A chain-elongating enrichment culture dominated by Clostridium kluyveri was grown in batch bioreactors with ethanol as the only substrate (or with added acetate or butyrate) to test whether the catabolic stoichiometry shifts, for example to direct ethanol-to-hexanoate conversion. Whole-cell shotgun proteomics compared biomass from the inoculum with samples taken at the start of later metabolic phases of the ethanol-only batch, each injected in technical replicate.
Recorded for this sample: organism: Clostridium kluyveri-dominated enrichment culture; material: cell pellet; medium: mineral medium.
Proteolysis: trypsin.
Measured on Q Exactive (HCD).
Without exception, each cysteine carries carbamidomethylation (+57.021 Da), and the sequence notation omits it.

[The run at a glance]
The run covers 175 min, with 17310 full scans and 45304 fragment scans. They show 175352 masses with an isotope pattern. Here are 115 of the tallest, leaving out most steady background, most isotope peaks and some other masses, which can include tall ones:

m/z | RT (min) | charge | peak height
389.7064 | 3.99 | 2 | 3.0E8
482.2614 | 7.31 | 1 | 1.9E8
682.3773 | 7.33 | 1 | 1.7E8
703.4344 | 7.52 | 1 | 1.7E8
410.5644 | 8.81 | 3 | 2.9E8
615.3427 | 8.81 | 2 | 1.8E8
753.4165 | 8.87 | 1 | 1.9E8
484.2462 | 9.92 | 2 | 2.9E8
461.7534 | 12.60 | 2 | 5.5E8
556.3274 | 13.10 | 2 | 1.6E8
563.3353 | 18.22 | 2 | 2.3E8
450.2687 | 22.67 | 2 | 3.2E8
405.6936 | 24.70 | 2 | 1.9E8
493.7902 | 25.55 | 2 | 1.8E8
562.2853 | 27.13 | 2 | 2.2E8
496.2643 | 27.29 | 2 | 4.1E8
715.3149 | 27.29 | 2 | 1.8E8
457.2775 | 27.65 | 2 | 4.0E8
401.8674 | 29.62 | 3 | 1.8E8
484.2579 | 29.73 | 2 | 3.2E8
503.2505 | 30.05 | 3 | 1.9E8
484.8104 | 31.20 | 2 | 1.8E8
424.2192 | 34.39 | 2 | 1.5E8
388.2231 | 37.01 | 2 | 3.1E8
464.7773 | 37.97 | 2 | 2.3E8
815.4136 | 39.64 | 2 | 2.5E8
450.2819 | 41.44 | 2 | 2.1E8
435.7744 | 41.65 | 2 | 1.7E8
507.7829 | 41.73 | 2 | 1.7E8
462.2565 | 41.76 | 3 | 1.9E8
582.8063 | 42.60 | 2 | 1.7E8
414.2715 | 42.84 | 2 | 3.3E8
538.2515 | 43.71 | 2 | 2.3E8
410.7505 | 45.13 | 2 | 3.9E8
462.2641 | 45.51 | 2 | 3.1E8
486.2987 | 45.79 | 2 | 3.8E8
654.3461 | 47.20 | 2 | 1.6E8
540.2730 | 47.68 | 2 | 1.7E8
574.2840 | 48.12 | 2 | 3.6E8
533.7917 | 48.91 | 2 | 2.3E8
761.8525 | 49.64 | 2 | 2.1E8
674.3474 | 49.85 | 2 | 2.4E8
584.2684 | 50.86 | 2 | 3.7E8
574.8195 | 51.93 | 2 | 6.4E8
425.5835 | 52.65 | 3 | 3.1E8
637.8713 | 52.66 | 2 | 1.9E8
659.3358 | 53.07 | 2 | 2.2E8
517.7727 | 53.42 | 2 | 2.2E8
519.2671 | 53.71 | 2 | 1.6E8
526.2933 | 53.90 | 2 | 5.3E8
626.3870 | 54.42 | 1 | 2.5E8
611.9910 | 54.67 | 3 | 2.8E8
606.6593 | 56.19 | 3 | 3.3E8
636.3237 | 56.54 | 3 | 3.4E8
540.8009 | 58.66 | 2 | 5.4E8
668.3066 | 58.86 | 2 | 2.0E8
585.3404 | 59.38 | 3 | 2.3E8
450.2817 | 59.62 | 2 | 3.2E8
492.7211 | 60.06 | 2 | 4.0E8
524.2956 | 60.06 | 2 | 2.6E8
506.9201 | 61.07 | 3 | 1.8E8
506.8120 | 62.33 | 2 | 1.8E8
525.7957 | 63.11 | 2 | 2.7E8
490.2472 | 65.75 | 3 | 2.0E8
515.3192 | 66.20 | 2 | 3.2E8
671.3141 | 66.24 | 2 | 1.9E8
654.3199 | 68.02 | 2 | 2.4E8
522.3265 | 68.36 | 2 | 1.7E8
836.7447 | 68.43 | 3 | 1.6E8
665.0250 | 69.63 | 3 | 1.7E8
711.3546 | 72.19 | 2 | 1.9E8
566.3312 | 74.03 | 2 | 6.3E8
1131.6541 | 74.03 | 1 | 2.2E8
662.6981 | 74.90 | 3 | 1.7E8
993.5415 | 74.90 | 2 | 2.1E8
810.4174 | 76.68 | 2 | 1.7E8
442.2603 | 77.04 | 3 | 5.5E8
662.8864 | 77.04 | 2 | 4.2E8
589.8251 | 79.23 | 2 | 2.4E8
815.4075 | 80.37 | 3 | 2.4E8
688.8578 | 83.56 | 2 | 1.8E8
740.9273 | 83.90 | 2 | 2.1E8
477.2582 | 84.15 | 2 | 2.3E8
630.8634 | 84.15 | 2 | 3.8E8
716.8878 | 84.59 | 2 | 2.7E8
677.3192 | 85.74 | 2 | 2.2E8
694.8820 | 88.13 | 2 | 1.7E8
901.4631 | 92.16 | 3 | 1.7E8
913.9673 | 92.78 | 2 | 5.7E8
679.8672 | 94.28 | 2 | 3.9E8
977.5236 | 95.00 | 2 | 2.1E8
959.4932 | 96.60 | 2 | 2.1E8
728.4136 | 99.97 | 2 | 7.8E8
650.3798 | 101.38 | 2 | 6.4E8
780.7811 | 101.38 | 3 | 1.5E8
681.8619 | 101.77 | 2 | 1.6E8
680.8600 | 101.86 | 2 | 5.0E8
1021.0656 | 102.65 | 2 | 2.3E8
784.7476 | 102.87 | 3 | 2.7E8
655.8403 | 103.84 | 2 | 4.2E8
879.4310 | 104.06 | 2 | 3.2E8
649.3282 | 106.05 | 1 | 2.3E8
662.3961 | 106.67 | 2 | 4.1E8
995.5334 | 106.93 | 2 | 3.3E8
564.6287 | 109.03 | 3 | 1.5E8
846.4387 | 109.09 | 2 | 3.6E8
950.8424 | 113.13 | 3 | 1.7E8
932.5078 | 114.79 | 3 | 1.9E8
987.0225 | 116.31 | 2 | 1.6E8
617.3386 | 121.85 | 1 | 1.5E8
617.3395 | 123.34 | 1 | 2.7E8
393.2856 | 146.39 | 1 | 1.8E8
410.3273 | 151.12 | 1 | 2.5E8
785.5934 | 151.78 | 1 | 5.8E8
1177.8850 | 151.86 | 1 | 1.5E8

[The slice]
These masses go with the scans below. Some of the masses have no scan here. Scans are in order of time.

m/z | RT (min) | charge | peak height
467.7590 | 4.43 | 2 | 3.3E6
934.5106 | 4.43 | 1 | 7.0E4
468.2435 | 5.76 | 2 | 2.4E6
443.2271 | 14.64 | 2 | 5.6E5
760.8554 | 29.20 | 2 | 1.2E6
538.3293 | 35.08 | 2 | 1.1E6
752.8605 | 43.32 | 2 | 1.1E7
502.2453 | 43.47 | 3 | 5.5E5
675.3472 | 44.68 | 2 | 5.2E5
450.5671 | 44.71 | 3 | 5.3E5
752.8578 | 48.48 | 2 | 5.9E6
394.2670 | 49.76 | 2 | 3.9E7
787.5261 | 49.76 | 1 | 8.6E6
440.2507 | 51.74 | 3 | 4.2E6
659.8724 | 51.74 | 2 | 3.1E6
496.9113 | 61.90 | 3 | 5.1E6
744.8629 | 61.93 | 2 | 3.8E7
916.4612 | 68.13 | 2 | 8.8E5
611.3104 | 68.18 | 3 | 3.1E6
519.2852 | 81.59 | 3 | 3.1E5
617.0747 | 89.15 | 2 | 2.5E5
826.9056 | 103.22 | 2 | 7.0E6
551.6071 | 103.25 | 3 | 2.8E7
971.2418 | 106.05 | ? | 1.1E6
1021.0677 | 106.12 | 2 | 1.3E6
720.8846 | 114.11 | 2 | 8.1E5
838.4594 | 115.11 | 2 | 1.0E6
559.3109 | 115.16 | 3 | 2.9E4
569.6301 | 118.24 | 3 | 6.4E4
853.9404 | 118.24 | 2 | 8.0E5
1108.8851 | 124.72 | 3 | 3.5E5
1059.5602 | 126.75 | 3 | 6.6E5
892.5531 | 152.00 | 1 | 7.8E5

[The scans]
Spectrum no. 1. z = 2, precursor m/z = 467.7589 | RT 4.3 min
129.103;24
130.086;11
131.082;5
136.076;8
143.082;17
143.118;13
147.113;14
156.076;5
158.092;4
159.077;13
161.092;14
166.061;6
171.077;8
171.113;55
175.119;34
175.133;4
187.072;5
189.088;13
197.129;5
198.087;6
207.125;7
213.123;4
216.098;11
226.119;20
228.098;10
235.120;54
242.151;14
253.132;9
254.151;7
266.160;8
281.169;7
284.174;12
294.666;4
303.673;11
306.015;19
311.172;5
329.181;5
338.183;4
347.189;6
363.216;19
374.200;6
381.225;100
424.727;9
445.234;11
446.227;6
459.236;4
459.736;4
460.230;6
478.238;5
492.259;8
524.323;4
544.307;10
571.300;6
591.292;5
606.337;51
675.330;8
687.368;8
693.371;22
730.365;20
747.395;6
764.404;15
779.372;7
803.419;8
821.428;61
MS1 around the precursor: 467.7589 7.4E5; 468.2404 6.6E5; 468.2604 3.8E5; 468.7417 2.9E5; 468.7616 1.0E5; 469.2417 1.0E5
Proposed peptide: IGASPQPHK, 99%
Peak assignments: 147.113 y1, 284.174 y2, 381.225 y3, 606.337 y5, 303.673 y5 2+, 693.371 y6, 347.189 y6 2+, 764.404 y7, 821.428 y8, 171.113 b2, 242.151 b3, 329.181 b4, 129.103 y1-H2O, 130.086 y1-NH3, 266.160 y2-H2O, 363.216 y3-H2O, 492.259 y4-NH3, 338.183 y6-H2O 2+, 803.419 y8-H2O, 311.172 b4-H2O, 143.118 a2, 131.082 int. AS-CO, 159.077 int. AS, 198.087 int. GAS-H2O, 207.125 int. PH-CO, 216.098 int. GAS, 226.119 int. PQ, 235.120 int. PH, 460.230 int. PQPH

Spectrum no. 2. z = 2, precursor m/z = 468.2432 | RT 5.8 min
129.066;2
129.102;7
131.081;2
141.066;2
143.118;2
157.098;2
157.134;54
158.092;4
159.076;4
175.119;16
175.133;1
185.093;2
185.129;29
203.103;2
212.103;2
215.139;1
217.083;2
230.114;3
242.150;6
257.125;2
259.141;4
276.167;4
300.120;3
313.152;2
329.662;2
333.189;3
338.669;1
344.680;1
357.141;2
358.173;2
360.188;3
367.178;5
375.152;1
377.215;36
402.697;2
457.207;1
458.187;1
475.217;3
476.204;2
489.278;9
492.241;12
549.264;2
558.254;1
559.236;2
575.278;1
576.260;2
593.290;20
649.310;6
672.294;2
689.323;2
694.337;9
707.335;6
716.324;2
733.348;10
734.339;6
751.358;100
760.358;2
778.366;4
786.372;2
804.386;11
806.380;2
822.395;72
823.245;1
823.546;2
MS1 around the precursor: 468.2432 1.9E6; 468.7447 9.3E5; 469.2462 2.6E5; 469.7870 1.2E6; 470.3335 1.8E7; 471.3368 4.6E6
Proposed peptide: IAGTTDTTR, 99%
Peak assignments: 175.119 y1, 276.167 y2, 377.215 y3, 492.241 y4, 593.290 y5, 694.337 y6, 751.358 y7, 822.395 y8, 185.129 b2, 242.150 b3, 158.092 y1-NH3, 259.141 y2-NH3, 360.188 y3-NH3, 475.217 y4-NH3, 575.278 y5-H2O, 576.260 y5-NH3, 338.669 y6-H2O 2+, 733.348 y7-H2O, 734.339 y7-NH3, 367.178 y7-H2O 2+, 804.386 y8-H2O, 402.697 y8-H2O 2+, 157.134 a2, 129.066 int. AG, 131.081 int. GT-CO, 141.066 int. GT-H2O, 159.076 int. GT, 185.093 int. TT-H2O, 203.103 int. TT, 212.103 int. AGT-H2O, 217.083 int. TD, 230.114 int. AGT, 375.152 int. GTTD

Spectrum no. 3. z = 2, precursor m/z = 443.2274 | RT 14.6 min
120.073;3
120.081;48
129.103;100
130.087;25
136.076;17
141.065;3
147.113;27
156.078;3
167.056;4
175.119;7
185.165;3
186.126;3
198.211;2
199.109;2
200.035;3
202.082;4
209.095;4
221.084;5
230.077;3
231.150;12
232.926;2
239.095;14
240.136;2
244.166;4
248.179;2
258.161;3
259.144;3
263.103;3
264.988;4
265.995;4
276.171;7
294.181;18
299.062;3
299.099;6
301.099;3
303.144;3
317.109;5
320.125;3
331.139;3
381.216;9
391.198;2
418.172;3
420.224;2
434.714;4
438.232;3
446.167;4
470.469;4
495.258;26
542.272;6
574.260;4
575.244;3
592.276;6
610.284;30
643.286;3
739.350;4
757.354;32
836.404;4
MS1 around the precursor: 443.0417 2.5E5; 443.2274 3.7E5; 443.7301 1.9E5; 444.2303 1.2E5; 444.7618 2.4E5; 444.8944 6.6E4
Proposed peptide: KFDSNFK, 70%; KDFSNFK, 5%; other, 25%
The order of two neighbouring residues is in doubt.
Peak assignments under the best match: 147.113 y1, 294.181 y2, 495.258 y4, 610.284 y5, 757.354 y6, 276.171 b2, 391.198 b3, 592.276 b5, 739.350 b6, 129.103 y1-H2O, 130.087 y1-NH3, 258.161 b2-H2O, 259.144 b2-NH3, 574.260 b5-H2O, 575.244 b5-NH3, 248.179 a2, 434.714 precursor-NH3 2+, 202.082 int. SN, 263.103 int. FD, 299.099 int. DSN-H2O, 317.109 int. DSN, 120.081 Imm-F

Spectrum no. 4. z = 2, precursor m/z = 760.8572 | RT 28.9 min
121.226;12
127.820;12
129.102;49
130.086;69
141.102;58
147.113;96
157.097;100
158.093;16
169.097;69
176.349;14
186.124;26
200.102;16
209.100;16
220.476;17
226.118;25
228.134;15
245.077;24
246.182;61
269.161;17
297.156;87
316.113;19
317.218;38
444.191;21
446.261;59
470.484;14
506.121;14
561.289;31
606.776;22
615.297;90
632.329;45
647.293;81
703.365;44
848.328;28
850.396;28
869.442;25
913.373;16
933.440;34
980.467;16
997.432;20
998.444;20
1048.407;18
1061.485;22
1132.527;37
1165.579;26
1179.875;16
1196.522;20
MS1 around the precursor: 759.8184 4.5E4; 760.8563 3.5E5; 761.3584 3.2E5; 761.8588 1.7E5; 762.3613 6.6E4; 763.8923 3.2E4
Proposed peptide: VGAPAQM[Oxidation]M[Oxidation]AADEAVK, 99%
Peak assignments: 147.113 y1, 246.182 y2, 317.218 y3, 446.261 y4, 561.289 y5, 632.329 y6, 703.365 y7, 850.396 y8, 997.432 y9, 1196.522 y11, 647.293 y12 2+, 157.097 b2, 228.134 b3, 130.086 y1-NH3, 615.297 y6-NH3, 933.440 y9-CH4SO, 1061.485 y10-CH4SO, 1132.527 y11-CH4SO, 129.102 a2, 141.102 int. AP-CO, 169.097 int. AP, 200.102 int. AQ, 226.118 int. GAP, 245.077 int. DE, 297.156 int. PAQ, 316.113 int. ADE, 444.191 int. PAQM[Oxidation], 998.444 y9 isotope

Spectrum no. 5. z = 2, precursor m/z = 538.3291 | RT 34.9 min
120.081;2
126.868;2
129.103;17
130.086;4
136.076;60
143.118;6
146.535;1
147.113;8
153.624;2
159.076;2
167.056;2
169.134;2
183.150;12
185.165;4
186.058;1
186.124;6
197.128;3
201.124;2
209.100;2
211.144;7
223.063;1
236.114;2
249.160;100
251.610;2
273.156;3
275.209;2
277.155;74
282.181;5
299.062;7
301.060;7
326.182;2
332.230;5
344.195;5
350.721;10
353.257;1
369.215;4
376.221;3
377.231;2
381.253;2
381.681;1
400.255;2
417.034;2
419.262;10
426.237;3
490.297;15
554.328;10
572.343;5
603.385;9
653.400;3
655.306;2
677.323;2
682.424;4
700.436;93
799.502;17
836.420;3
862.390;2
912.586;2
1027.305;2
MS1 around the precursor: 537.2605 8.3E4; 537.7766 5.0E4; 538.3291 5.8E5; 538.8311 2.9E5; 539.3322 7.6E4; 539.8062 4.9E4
Proposed peptide: YLVPLASGKK, 99%
Peak assignments: 147.113 y1, 275.209 y2, 332.230 y3, 419.262 y4, 490.297 y5, 603.385 y6, 700.436 y7, 350.721 y7 2+, 799.502 y8, 400.255 y8 2+, 912.586 y9, 277.155 b2, 376.221 b3, 129.103 y1-H2O, 130.086 y1-NH3, 682.424 y7-H2O, 249.160 a2, 159.076 int. AS, 169.134 int. VP-CO, 183.150 int. PL-CO, 186.124 int. GK, 197.128 int. VP, 211.144 int. PL, 273.156 int. SGK, 282.181 int. PLA, 344.195 int. ASGK, 369.215 int. PLAS, 381.253 int. VPLA, 426.237 int. PLASG, 554.328 int. PLASGK, 136.076 Imm-Y

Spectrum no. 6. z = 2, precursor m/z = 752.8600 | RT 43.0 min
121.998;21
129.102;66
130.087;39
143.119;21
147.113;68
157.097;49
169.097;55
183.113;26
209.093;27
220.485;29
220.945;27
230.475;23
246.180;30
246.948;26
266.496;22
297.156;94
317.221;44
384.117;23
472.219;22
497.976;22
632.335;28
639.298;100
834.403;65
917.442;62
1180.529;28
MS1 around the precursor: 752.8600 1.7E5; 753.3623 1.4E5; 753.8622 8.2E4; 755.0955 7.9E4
Compared with scan 4, this peptide measures about 15.99 Da lighter. Recurring here: scan 4's b2, y1, y2, y3 and y6. Moved by the same mass, divided by the ion's charge: that scan's y8 to 834.403, y11 to 1180.529, y12 2+ to 639.298.
Proposed peptide: VGAPAQM[Oxidation]MAADEAVK, 98%
Peak assignments: 147.113 y1, 246.180 y2, 317.221 y3, 632.335 y6, 834.403 y8, 1180.529 y11, 639.298 y12 2+, 157.097 b2, 130.087 y1-NH3, 917.442 y9-CH4SO, 129.102 a2, 169.097 int. AP, 297.156 int. PAQ

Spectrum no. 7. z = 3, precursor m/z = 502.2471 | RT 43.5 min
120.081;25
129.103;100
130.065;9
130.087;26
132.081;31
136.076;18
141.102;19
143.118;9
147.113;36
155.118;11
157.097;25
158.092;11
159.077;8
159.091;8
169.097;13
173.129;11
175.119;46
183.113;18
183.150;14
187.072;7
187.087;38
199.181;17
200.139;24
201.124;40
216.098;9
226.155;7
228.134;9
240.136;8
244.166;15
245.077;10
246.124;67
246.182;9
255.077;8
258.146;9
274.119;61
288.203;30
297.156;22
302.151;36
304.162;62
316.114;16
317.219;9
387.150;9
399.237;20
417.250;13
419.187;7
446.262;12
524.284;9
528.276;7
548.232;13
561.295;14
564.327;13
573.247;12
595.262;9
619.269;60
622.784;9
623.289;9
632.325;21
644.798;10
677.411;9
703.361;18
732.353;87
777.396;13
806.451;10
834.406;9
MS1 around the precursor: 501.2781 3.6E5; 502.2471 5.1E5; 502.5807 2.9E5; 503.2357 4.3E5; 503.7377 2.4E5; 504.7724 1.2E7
The same neutral mass as scan 6, at another charge and at about the same time. Shared peaks include scan 6's b2, y1, y2, y3, y6 and y8.
Proposed peptide: VGAPAQM[Oxidation]MAADEAVK, 75%; VGAPAQMM[Oxidation]AADEAVK, 15%
The site of the modification is ambiguous.
Peak assignments under the best match: 147.113 y1, 246.182 y2, 317.219 y3, 446.262 y4, 561.295 y5, 632.325 y6, 703.361 y7, 834.406 y8, 157.097 b2, 228.134 b3, 524.284 b6, 130.087 y1-NH3, 129.103 a2, 200.139 a3, 240.136 int. APA, 297.156 int. PAQ, 316.114 int. ADE, 387.150 int. AADE

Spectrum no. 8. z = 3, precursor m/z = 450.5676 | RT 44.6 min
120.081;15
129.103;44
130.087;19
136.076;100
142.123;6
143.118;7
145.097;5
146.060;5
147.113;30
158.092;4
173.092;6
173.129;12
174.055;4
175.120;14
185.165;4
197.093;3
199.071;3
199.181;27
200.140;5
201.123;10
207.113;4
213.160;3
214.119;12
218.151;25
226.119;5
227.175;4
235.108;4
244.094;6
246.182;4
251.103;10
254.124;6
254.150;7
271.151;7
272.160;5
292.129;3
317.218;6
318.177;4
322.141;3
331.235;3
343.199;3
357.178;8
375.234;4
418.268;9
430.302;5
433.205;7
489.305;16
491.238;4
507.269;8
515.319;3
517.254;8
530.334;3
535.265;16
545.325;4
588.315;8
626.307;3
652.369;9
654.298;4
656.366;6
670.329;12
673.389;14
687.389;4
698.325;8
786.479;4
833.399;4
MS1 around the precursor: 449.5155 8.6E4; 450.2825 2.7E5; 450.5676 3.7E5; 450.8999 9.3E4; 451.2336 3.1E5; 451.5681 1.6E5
Proposed peptide: NRYTYYASIAK, 99%
Peak assignments: 147.113 y1, 218.151 y2, 331.235 y3, 418.268 y4, 489.305 y5, 652.369 y6, 271.151 b2, 535.265 b4, 698.325 b5, 129.103 y1-H2O, 130.087 y1-NH3, 200.140 y2-H2O, 201.123 y2-NH3, 318.177 y6-NH3 2+, 254.124 b2-NH3, 517.254 b4-H2O, 507.269 a4, 670.329 a5, 207.113 int. YA-CO, 235.108 int. YA, 254.150 int. ASI-H2O, 272.160 int. ASI, 322.141 int. YAS, 343.199 int. ASIA, 136.076 Imm-Y

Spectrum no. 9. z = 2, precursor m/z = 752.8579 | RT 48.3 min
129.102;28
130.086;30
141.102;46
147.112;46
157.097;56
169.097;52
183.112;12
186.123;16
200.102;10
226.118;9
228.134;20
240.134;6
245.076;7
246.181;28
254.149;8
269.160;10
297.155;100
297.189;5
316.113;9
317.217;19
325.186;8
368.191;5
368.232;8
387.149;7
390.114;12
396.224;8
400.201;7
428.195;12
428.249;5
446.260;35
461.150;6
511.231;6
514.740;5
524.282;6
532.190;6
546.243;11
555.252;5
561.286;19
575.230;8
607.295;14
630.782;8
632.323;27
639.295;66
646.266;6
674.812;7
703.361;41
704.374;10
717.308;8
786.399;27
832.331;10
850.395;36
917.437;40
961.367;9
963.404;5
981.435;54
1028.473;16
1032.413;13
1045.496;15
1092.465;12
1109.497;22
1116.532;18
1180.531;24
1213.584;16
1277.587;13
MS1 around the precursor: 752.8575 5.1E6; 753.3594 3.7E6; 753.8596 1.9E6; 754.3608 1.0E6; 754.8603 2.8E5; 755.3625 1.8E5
The same precursor as scan 6, but 5 min later. A modification may sit on another residue here, which would move the fragments between the two sites. The peaks in common include that scan's b2, y1, y2, y3, y6, y11 and y12 2+.
Proposed peptide: VGAPAQMM[Oxidation]AADEAVK, 98%
Peak assignments: 147.112 y1, 246.181 y2, 317.217 y3, 446.260 y4, 561.286 y5, 632.323 y6, 703.361 y7, 850.395 y8, 981.435 y9, 1109.497 y10, 555.252 y10 2+, 1180.531 y11, 1277.587 y12, 639.295 y12 2+, 674.812 y13 2+, 157.097 b2, 228.134 b3, 325.186 b4, 396.224 b5, 524.282 b6, 130.086 y1-NH3, 428.249 y4-H2O, 786.399 y8-CH4SO, 917.437 y9-CH4SO, 1045.496 y10-CH4SO, 1092.465 y10-NH3, 546.243 y10-H2O 2+, 1116.532 y11-CH4SO, 1213.584 y12-CH4SO, 607.295 y12-CH4SO 2+, 630.782 y12-NH3 2+, 129.102 a2, 141.102 int. AP-CO, 169.097 int. AP, 200.102 int. AQ, 226.118 int. GAP, 240.134 int. APA, 245.076 int. DE, 297.155 int. PAQ, 316.113 int. ADE, 368.191 int. APAQ, 387.149 int. AADE, 428.195 int. PAQM, 575.230 int. PAQMM[Oxidation], 646.266 int. PAQMM[Oxidation]A

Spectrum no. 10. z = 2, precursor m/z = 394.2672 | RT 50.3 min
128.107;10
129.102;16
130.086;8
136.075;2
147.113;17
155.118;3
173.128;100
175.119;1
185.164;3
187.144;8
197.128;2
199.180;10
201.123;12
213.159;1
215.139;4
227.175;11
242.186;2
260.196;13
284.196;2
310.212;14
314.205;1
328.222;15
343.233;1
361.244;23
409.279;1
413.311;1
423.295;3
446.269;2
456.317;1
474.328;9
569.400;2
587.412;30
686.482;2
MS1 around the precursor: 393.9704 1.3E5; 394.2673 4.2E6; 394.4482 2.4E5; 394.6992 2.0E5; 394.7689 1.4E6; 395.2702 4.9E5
Proposed peptide: TVLITLK, 99%
Peak assignments: 147.113 y1, 260.196 y2, 361.244 y3, 474.328 y4, 587.412 y5, 686.482 y6, 201.123 b2, 314.205 b3, 129.102 y1-H2O, 130.086 y1-NH3, 242.186 y2-H2O, 343.233 y3-H2O, 456.317 y4-H2O, 569.400 y5-H2O, 409.279 b4-H2O, 173.128 a2, 185.164 int. VL-CO, 187.144 int. IT-CO, 197.128 int. IT-H2O, 199.180 int. LI-CO, 213.159 int. VL, 215.139 int. IT, 227.175 int. LI, 310.212 int. LIT-H2O, 328.222 int. LIT

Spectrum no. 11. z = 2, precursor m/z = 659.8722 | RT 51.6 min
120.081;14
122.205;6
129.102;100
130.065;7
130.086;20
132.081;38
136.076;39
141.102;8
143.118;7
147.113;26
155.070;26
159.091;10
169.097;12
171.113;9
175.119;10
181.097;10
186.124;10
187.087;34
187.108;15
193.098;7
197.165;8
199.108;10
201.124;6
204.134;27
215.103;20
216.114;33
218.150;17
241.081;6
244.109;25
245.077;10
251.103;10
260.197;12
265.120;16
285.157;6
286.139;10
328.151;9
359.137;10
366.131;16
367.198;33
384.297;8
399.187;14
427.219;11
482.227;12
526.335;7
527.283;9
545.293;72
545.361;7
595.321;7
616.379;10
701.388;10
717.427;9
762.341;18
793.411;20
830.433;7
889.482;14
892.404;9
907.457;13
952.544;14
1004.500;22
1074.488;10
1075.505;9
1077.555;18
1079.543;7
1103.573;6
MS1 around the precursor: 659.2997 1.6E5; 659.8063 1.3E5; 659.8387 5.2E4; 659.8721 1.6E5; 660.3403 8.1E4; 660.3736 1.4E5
Proposed peptide: KLGLNPTIDYGK, 99%
Peak assignments: 147.113 y1, 204.134 y2, 367.198 y3, 482.227 y4, 793.411 y7, 907.457 y8, 1077.555 y10, 526.335 b5, 952.544 b9, 129.102 y1-H2O, 130.086 y1-NH3, 186.124 y2-H2O, 187.108 y2-NH3, 285.157 int. GLN, 427.219 int. PTID, 136.076 Imm-Y
Probable co-eluting peptide: VDVDGDTLTVQR/2 at m/z 659.34, with 175.119 y1, 215.103 b2, 616.379 y5, 717.427 y6, 1004.500 y9, 1103.573 y10

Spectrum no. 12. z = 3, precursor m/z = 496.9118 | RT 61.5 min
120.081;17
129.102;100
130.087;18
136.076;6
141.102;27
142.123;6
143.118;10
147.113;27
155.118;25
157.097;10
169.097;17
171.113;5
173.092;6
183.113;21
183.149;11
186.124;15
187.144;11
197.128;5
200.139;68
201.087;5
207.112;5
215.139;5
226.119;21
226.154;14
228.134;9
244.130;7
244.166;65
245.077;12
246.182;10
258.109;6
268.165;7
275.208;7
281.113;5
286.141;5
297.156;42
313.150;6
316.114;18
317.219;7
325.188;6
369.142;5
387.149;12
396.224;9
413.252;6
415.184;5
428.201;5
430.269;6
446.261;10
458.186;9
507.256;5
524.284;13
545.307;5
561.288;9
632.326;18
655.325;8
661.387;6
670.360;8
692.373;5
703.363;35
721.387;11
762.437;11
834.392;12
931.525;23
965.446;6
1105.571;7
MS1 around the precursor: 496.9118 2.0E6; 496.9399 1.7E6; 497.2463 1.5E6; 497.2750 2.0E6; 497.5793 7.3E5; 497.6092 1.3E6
Compared with scan 9, the neutral mass is about 15.99 Da lighter. The peaks in common include scan 9's b6, y1, y2, y3, y4, y5, y6 and y7. Shifted by that mass: that scan's y9 to 965.446.
Proposed peptide: VGAPAQMMAADEAVK, 99%
Peak assignments: 147.113 y1, 246.182 y2, 317.219 y3, 446.261 y4, 561.288 y5, 632.326 y6, 703.363 y7, 965.446 y9, 157.097 b2, 228.134 b3, 325.188 b4, 396.224 b5, 524.284 b6, 655.325 b7, 130.087 y1-NH3, 507.256 b6-NH3, 129.102 a2, 200.139 a3, 141.102 int. AP-CO, 143.118 int. AV-CO, 169.097 int. AP, 171.113 int. AV, 173.092 int. EA-CO, 201.087 int. EA, 226.119 int. GAP, 245.077 int. DE, 258.109 int. AAD, 297.156 int. PAQ, 316.114 int. ADE, 387.149 int. AADE, 415.184 int. DEAV

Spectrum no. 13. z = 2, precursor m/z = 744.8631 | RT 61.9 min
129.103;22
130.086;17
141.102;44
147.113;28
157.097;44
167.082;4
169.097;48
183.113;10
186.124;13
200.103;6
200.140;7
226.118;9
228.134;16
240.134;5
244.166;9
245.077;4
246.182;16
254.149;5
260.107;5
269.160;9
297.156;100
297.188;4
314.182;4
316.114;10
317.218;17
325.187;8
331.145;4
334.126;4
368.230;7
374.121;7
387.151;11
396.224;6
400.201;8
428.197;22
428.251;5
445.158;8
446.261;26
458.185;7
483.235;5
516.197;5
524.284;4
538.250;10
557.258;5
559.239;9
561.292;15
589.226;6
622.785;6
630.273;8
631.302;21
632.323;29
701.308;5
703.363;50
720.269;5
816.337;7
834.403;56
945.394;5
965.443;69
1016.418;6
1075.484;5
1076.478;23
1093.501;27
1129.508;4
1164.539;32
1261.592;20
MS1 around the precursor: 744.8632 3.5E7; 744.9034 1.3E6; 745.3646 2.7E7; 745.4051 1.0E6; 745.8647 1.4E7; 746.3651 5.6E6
The same neutral mass as scan 12, at another charge and at about the same time. Recurring here: that scan's y1, y2, y3, y4, y5, y6, y7 and y9.
Proposed peptide: VGAPAQMMAADEAVK, 99%
Peak assignments: 147.113 y1, 246.182 y2, 317.218 y3, 446.261 y4, 561.292 y5, 632.323 y6, 703.363 y7, 834.403 y8, 965.443 y9, 1093.501 y10, 1164.539 y11, 1261.592 y12, 631.302 y12 2+, 157.097 b2, 228.134 b3, 325.187 b4, 396.224 b5, 524.284 b6, 130.086 y1-NH3, 428.251 y4-H2O, 1075.484 y10-H2O, 1076.478 y10-NH3, 538.250 y10-H2O 2+, 622.785 y12-NH3 2+, 129.103 a2, 200.140 a3, 368.230 a5, 141.102 int. AP-CO, 169.097 int. AP, 200.103 int. AQ, 226.118 int. GAP, 240.134 int. APA, 245.077 int. DE, 260.107 int. QM, 297.156 int. PAQ, 316.114 int. ADE, 331.145 int. AQM, 334.126 int. MMA, 387.151 int. AADE, 428.197 int. PAQM, 559.239 int. PAQMM, 630.273 int. PAQMMA

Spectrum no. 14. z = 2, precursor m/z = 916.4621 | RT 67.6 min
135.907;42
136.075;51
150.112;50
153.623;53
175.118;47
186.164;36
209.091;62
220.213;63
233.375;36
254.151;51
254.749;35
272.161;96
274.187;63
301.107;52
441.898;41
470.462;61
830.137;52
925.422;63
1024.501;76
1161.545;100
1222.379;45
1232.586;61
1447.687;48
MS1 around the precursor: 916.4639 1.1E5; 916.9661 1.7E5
Proposed peptide: GITINTAHVEYETEVR, 99%
Peak assignments: 175.118 y1, 274.187 y2, 925.422 y7, 1024.501 y8, 1161.545 y9, 1232.586 y10, 1447.687 y12, 272.161 b3, 254.151 b3-H2O, 136.075 Imm-Y

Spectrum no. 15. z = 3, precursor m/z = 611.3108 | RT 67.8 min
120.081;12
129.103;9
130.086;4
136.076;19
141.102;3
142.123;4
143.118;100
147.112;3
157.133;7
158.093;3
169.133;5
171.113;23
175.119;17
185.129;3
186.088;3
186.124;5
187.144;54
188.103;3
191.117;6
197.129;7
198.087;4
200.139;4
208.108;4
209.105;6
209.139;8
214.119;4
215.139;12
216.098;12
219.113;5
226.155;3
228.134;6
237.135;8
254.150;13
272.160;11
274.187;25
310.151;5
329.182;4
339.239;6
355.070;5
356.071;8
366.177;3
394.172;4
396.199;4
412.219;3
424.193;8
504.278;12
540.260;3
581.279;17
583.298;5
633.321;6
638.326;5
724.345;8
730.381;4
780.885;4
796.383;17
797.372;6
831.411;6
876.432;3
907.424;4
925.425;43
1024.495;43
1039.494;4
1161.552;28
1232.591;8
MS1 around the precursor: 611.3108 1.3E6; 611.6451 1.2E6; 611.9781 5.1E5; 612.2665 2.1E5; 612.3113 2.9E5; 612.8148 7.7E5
Same neutral mass as scan 14, at another charge and at about the same time. Recurring here: scan 14's b3, y1, y2, y7, y8, y9 and y10.
Proposed peptide: GITINTAHVEYETEVR, 99%
Peak assignments: 175.119 y1, 274.187 y2, 504.278 y4, 633.321 y5, 796.383 y6, 925.425 y7, 1024.495 y8, 1161.552 y9, 581.279 y9 2+, 1232.591 y10, 724.345 y12 2+, 780.885 y13 2+, 831.411 y14 2+, 171.113 b2, 272.160 b3, 158.093 y1-NH3, 254.150 b3-H2O, 143.118 a2, 187.144 int. IT-CO, 188.103 int. NT-CO, 197.129 int. IT-H2O, 198.087 int. NT-H2O, 200.139 int. IN-CO, 209.105 int. AH, 209.139 int. HV-CO, 215.139 int. IT, 216.098 int. NT, 228.134 int. IN, 237.135 int. HV, 310.151 int. TAH, 329.182 int. TIN, 366.177 int. HVE, 424.193 int. NTAH, 136.076 Imm-Y

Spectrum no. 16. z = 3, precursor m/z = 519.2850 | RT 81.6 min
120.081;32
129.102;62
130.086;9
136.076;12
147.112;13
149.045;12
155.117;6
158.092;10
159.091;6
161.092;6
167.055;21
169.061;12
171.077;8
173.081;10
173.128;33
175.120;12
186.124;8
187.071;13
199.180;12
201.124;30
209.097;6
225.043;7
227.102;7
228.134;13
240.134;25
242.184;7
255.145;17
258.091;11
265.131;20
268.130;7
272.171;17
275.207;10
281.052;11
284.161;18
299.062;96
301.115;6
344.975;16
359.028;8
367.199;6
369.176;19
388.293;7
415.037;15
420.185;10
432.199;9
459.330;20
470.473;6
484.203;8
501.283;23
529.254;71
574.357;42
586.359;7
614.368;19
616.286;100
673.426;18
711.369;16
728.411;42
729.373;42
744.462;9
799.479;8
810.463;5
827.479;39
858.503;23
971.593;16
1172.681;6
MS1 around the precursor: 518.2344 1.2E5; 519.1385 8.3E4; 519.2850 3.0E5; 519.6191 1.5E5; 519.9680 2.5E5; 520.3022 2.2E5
Proposed peptide: KGPAFLNVLSPCPR, 99%
Peak assignments: 175.120 y1, 272.171 y2, 432.199 y3, 529.254 y4, 265.131 y4 2+, 616.286 y5, 729.373 y6, 186.124 b2, 501.283 b5, 614.368 b6, 728.411 b7, 827.479 b8, 158.092 y1-NH3, 255.145 y2-NH3, 810.463 b8-NH3, 799.479 a8, 120.081 Imm-F

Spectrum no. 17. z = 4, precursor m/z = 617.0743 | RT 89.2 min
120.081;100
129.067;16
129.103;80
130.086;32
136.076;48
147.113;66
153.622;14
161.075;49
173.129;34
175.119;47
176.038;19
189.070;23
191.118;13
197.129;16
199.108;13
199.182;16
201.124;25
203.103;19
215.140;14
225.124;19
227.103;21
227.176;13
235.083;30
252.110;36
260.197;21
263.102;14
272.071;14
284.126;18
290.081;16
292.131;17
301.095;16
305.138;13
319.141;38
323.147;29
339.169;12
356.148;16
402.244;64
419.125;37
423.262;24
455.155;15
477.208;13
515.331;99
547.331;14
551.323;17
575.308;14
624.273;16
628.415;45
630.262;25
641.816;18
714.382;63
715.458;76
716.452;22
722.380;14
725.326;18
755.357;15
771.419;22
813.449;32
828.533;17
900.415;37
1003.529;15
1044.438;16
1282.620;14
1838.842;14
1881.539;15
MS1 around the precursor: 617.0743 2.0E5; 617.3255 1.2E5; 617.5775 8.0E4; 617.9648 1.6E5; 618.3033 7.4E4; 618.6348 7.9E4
Proposed peptide: NHASGYIQKPADPEELSLLINR, 90%
Peak assignments: 175.119 y1, 402.244 y3, 515.331 y4, 628.415 y5, 828.533 y7, 252.110 b2, 323.147 b3, 630.262 b6, 1282.620 b12, 641.816 b12 2+, 235.083 b2-NH3, 305.138 b3-H2O, 284.126 int. PAD, 356.148 int. PEE, 136.076 Imm-Y

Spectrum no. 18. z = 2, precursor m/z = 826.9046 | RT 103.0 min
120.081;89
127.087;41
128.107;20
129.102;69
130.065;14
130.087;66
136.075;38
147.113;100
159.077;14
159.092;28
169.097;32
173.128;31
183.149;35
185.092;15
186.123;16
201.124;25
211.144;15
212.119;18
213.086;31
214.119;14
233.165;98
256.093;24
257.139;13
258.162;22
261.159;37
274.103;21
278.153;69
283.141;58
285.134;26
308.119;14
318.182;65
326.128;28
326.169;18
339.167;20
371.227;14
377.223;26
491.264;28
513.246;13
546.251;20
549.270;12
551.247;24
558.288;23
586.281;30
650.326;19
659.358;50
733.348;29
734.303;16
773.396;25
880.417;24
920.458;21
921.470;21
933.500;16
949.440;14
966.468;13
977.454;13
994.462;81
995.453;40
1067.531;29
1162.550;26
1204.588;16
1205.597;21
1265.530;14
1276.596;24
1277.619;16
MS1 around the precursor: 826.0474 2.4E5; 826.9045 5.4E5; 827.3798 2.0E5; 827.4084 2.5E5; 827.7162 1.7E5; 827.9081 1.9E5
Proposed peptide: FIGMHFFNPANVMK, 99%
Peak assignments: 147.113 y1, 278.153 y2, 377.223 y3, 491.264 y4, 659.358 y6, 773.396 y7, 920.458 y8, 1067.531 y9, 1204.588 y10, 261.159 b2, 318.182 b3, 586.281 b5, 733.348 b6, 880.417 b7, 994.462 b8, 1162.550 b10, 1276.596 b11, 129.102 y1-H2O, 130.087 y1-NH3, 233.165 a2, 558.288 a5, 966.468 a8, 169.097 int. PA, 186.123 int. NV-CO, 214.119 int. NV, 257.139 int. HF-CO, 283.141 int. NPA, 285.134 int. HF, 326.128 int. GMH, 513.246 int. PANVM, 120.081 Imm-F, 1205.597 y10 isotope

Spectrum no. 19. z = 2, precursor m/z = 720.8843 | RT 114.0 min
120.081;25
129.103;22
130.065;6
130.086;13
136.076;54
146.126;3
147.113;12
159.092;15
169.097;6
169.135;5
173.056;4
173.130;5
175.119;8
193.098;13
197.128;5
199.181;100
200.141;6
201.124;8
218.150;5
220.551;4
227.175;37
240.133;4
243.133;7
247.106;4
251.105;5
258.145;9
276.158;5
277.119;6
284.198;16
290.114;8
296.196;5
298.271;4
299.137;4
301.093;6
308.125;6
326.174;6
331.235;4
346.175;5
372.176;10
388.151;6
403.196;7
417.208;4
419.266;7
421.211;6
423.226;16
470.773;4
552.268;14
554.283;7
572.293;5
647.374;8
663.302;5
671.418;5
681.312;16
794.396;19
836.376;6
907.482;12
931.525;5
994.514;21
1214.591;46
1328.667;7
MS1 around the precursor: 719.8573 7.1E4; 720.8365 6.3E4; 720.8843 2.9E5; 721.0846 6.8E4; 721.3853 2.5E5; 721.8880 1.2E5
Proposed peptide: ILGYSILEEFEK, 99%
Peak assignments: 147.113 y1, 276.158 y2, 423.226 y3, 552.268 y4, 681.312 y5, 794.396 y6, 907.482 y7, 994.514 y8, 1214.591 y10, 227.175 b2, 284.198 b3, 647.374 b6, 129.103 y1-H2O, 130.086 y1-NH3, 258.145 y2-H2O, 663.302 y5-H2O, 199.181 a2, 173.130 int. SI-CO, 201.124 int. SI, 243.133 int. LE, 251.105 int. YS, 277.119 int. EF, 290.114 int. GYS-H2O, 308.125 int. GYS, 372.176 int. LEE, 421.211 int. LGYS, 120.081 Imm-F, 136.076 Imm-Y

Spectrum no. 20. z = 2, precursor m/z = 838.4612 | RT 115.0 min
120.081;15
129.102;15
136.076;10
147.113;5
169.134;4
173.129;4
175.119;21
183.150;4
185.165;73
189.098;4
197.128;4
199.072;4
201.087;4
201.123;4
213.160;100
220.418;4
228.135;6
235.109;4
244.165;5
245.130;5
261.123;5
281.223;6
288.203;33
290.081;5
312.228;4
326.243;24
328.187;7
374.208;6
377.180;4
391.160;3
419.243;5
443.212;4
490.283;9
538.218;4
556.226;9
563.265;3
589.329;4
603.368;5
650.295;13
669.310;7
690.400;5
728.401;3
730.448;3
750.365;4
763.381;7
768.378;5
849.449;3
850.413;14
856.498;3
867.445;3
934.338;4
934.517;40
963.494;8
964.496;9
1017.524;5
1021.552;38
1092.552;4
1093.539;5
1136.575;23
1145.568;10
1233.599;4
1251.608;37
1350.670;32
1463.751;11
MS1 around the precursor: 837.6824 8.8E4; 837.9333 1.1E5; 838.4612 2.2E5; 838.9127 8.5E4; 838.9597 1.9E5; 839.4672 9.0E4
Proposed peptide: IVIVDDSPFSIAMLR, 99%
Peak assignments: 175.119 y1, 288.203 y2, 419.243 y3, 490.283 y4, 603.368 y5, 690.400 y6, 934.517 y8, 1021.552 y9, 1136.575 y10, 1251.608 y11, 1350.670 y12, 1463.751 y13, 213.160 b2, 326.243 b3, 1233.599 y11-H2O, 185.165 a2, 173.129 int. SI-CO, 201.123 int. SI, 235.109 int. FS, 245.130 int. PF, 312.228 int. VIV, 328.187 int. IVD, 443.212 int. IVDD, 120.081 Imm-F

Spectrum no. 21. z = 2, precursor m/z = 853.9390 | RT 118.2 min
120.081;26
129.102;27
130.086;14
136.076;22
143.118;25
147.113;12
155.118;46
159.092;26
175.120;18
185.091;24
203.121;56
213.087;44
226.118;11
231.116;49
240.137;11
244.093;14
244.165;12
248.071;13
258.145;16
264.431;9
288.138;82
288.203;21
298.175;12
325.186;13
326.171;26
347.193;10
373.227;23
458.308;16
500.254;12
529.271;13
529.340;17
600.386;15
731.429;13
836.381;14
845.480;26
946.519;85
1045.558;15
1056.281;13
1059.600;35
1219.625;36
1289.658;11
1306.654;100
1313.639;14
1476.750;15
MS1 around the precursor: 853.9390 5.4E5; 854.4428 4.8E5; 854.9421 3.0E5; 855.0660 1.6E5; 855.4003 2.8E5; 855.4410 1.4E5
Proposed peptide: VMGISCITNMAAGILR, 99%
Peak assignments: 175.120 y1, 288.203 y2, 458.308 y4, 529.340 y5, 600.386 y6, 731.429 y7, 845.480 y8, 946.519 y9, 1059.600 y10, 1219.625 y11, 1306.654 y12, 1476.750 y14, 231.116 b2, 288.138 b3, 1289.658 y12-NH3, 203.121 a2, 248.071 int. SC, 258.145 int. GIS

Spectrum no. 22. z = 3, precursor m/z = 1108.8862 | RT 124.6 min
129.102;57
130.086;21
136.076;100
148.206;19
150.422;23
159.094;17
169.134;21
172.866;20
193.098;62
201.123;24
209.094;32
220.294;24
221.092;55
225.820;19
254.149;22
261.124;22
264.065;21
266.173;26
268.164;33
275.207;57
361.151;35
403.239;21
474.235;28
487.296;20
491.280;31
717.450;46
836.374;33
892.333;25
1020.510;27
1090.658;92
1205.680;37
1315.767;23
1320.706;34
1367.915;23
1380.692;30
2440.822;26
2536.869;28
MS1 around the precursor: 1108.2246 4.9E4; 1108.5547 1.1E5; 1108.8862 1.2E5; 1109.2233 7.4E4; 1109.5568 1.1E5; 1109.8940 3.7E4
Proposed peptide: GYLSAYMVTDTEKMEAVLDDPYILITDKK as its M+2 isotope, 90%
Peak assignments: 275.207 y2, 491.280 y4, 717.450 y6, 1090.658 y9, 1205.680 y10, 1320.706 y11, 221.092 b2, 129.102 y1-H2O, 130.086 y1-NH3, 474.235 b5-H2O, 193.098 a2, 201.123 int. LS, 261.124 int. PY, 136.076 Imm-Y

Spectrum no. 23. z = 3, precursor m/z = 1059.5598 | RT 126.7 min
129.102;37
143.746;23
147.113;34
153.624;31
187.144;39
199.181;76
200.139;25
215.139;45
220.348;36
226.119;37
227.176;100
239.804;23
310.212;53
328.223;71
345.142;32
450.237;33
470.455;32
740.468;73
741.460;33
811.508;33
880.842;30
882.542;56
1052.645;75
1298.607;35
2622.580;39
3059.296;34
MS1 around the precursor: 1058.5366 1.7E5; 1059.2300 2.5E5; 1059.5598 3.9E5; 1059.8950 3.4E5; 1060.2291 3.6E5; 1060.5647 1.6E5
Proposed peptide: ILTLLDDMEETLYKECGVGLAAPQVGVLK as its M+1 isotope, 90%
Peak assignments: 147.113 y1, 740.468 y7, 811.508 y8, 882.542 y9, 1052.645 y11, 227.176 b2, 328.223 b3, 129.102 y1-H2O, 310.212 b3-H2O, 199.181 a2, 187.144 int. LT-CO, 215.139 int. LT, 226.119 int. PQ

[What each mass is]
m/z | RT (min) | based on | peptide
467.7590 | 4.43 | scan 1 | IGASPQPHK
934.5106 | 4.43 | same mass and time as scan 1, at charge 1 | IGASPQPHK
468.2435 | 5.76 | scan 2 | IAGTTDTTR
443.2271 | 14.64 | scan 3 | KFDSNFK (uncertain)
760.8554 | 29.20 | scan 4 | VGAPAQM[Oxidation]M[Oxidation]AADEAVK
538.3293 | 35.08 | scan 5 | YLVPLASGKK
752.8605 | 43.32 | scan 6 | VGAPAQM[Oxidation]MAADEAVK
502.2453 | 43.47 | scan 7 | VGAPAQM[Oxidation]MAADEAVK (site uncertain)
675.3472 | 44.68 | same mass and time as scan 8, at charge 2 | NRYTYYASIAK
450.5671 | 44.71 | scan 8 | NRYTYYASIAK
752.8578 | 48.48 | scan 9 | VGAPAQMM[Oxidation]AADEAVK
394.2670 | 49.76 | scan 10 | TVLITLK
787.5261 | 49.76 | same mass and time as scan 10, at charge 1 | TVLITLK
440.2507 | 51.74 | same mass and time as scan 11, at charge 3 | KLGLNPTIDYGK
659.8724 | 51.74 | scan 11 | KLGLNPTIDYGK
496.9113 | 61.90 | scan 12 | VGAPAQMMAADEAVK
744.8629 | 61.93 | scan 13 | VGAPAQMMAADEAVK
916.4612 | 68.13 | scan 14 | GITINTAHVEYETEVR
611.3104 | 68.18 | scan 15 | GITINTAHVEYETEVR
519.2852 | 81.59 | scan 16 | KGPAFLNVLSPCPR
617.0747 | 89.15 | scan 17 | NHASGYIQKPADPEELSLLINR
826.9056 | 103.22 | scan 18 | FIGMHFFNPANVMK
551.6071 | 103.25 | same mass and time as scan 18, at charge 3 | FIGMHFFNPANVMK
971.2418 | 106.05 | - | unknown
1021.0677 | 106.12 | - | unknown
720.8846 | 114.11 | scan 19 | ILGYSILEEFEK
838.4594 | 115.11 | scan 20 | IVIVDDSPFSIAMLR
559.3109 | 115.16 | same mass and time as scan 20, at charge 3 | IVIVDDSPFSIAMLR
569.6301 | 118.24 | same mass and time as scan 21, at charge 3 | VMGISCITNMAAGILR
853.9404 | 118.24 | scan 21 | VMGISCITNMAAGILR
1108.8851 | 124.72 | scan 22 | GYLSAYMVTDTEKMEAVLDDPYILITDKK as its M+2 isotope
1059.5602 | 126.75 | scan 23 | ILTLLDDMEETLYKECGVGLAAPQVGVLK as its M+1 isotope
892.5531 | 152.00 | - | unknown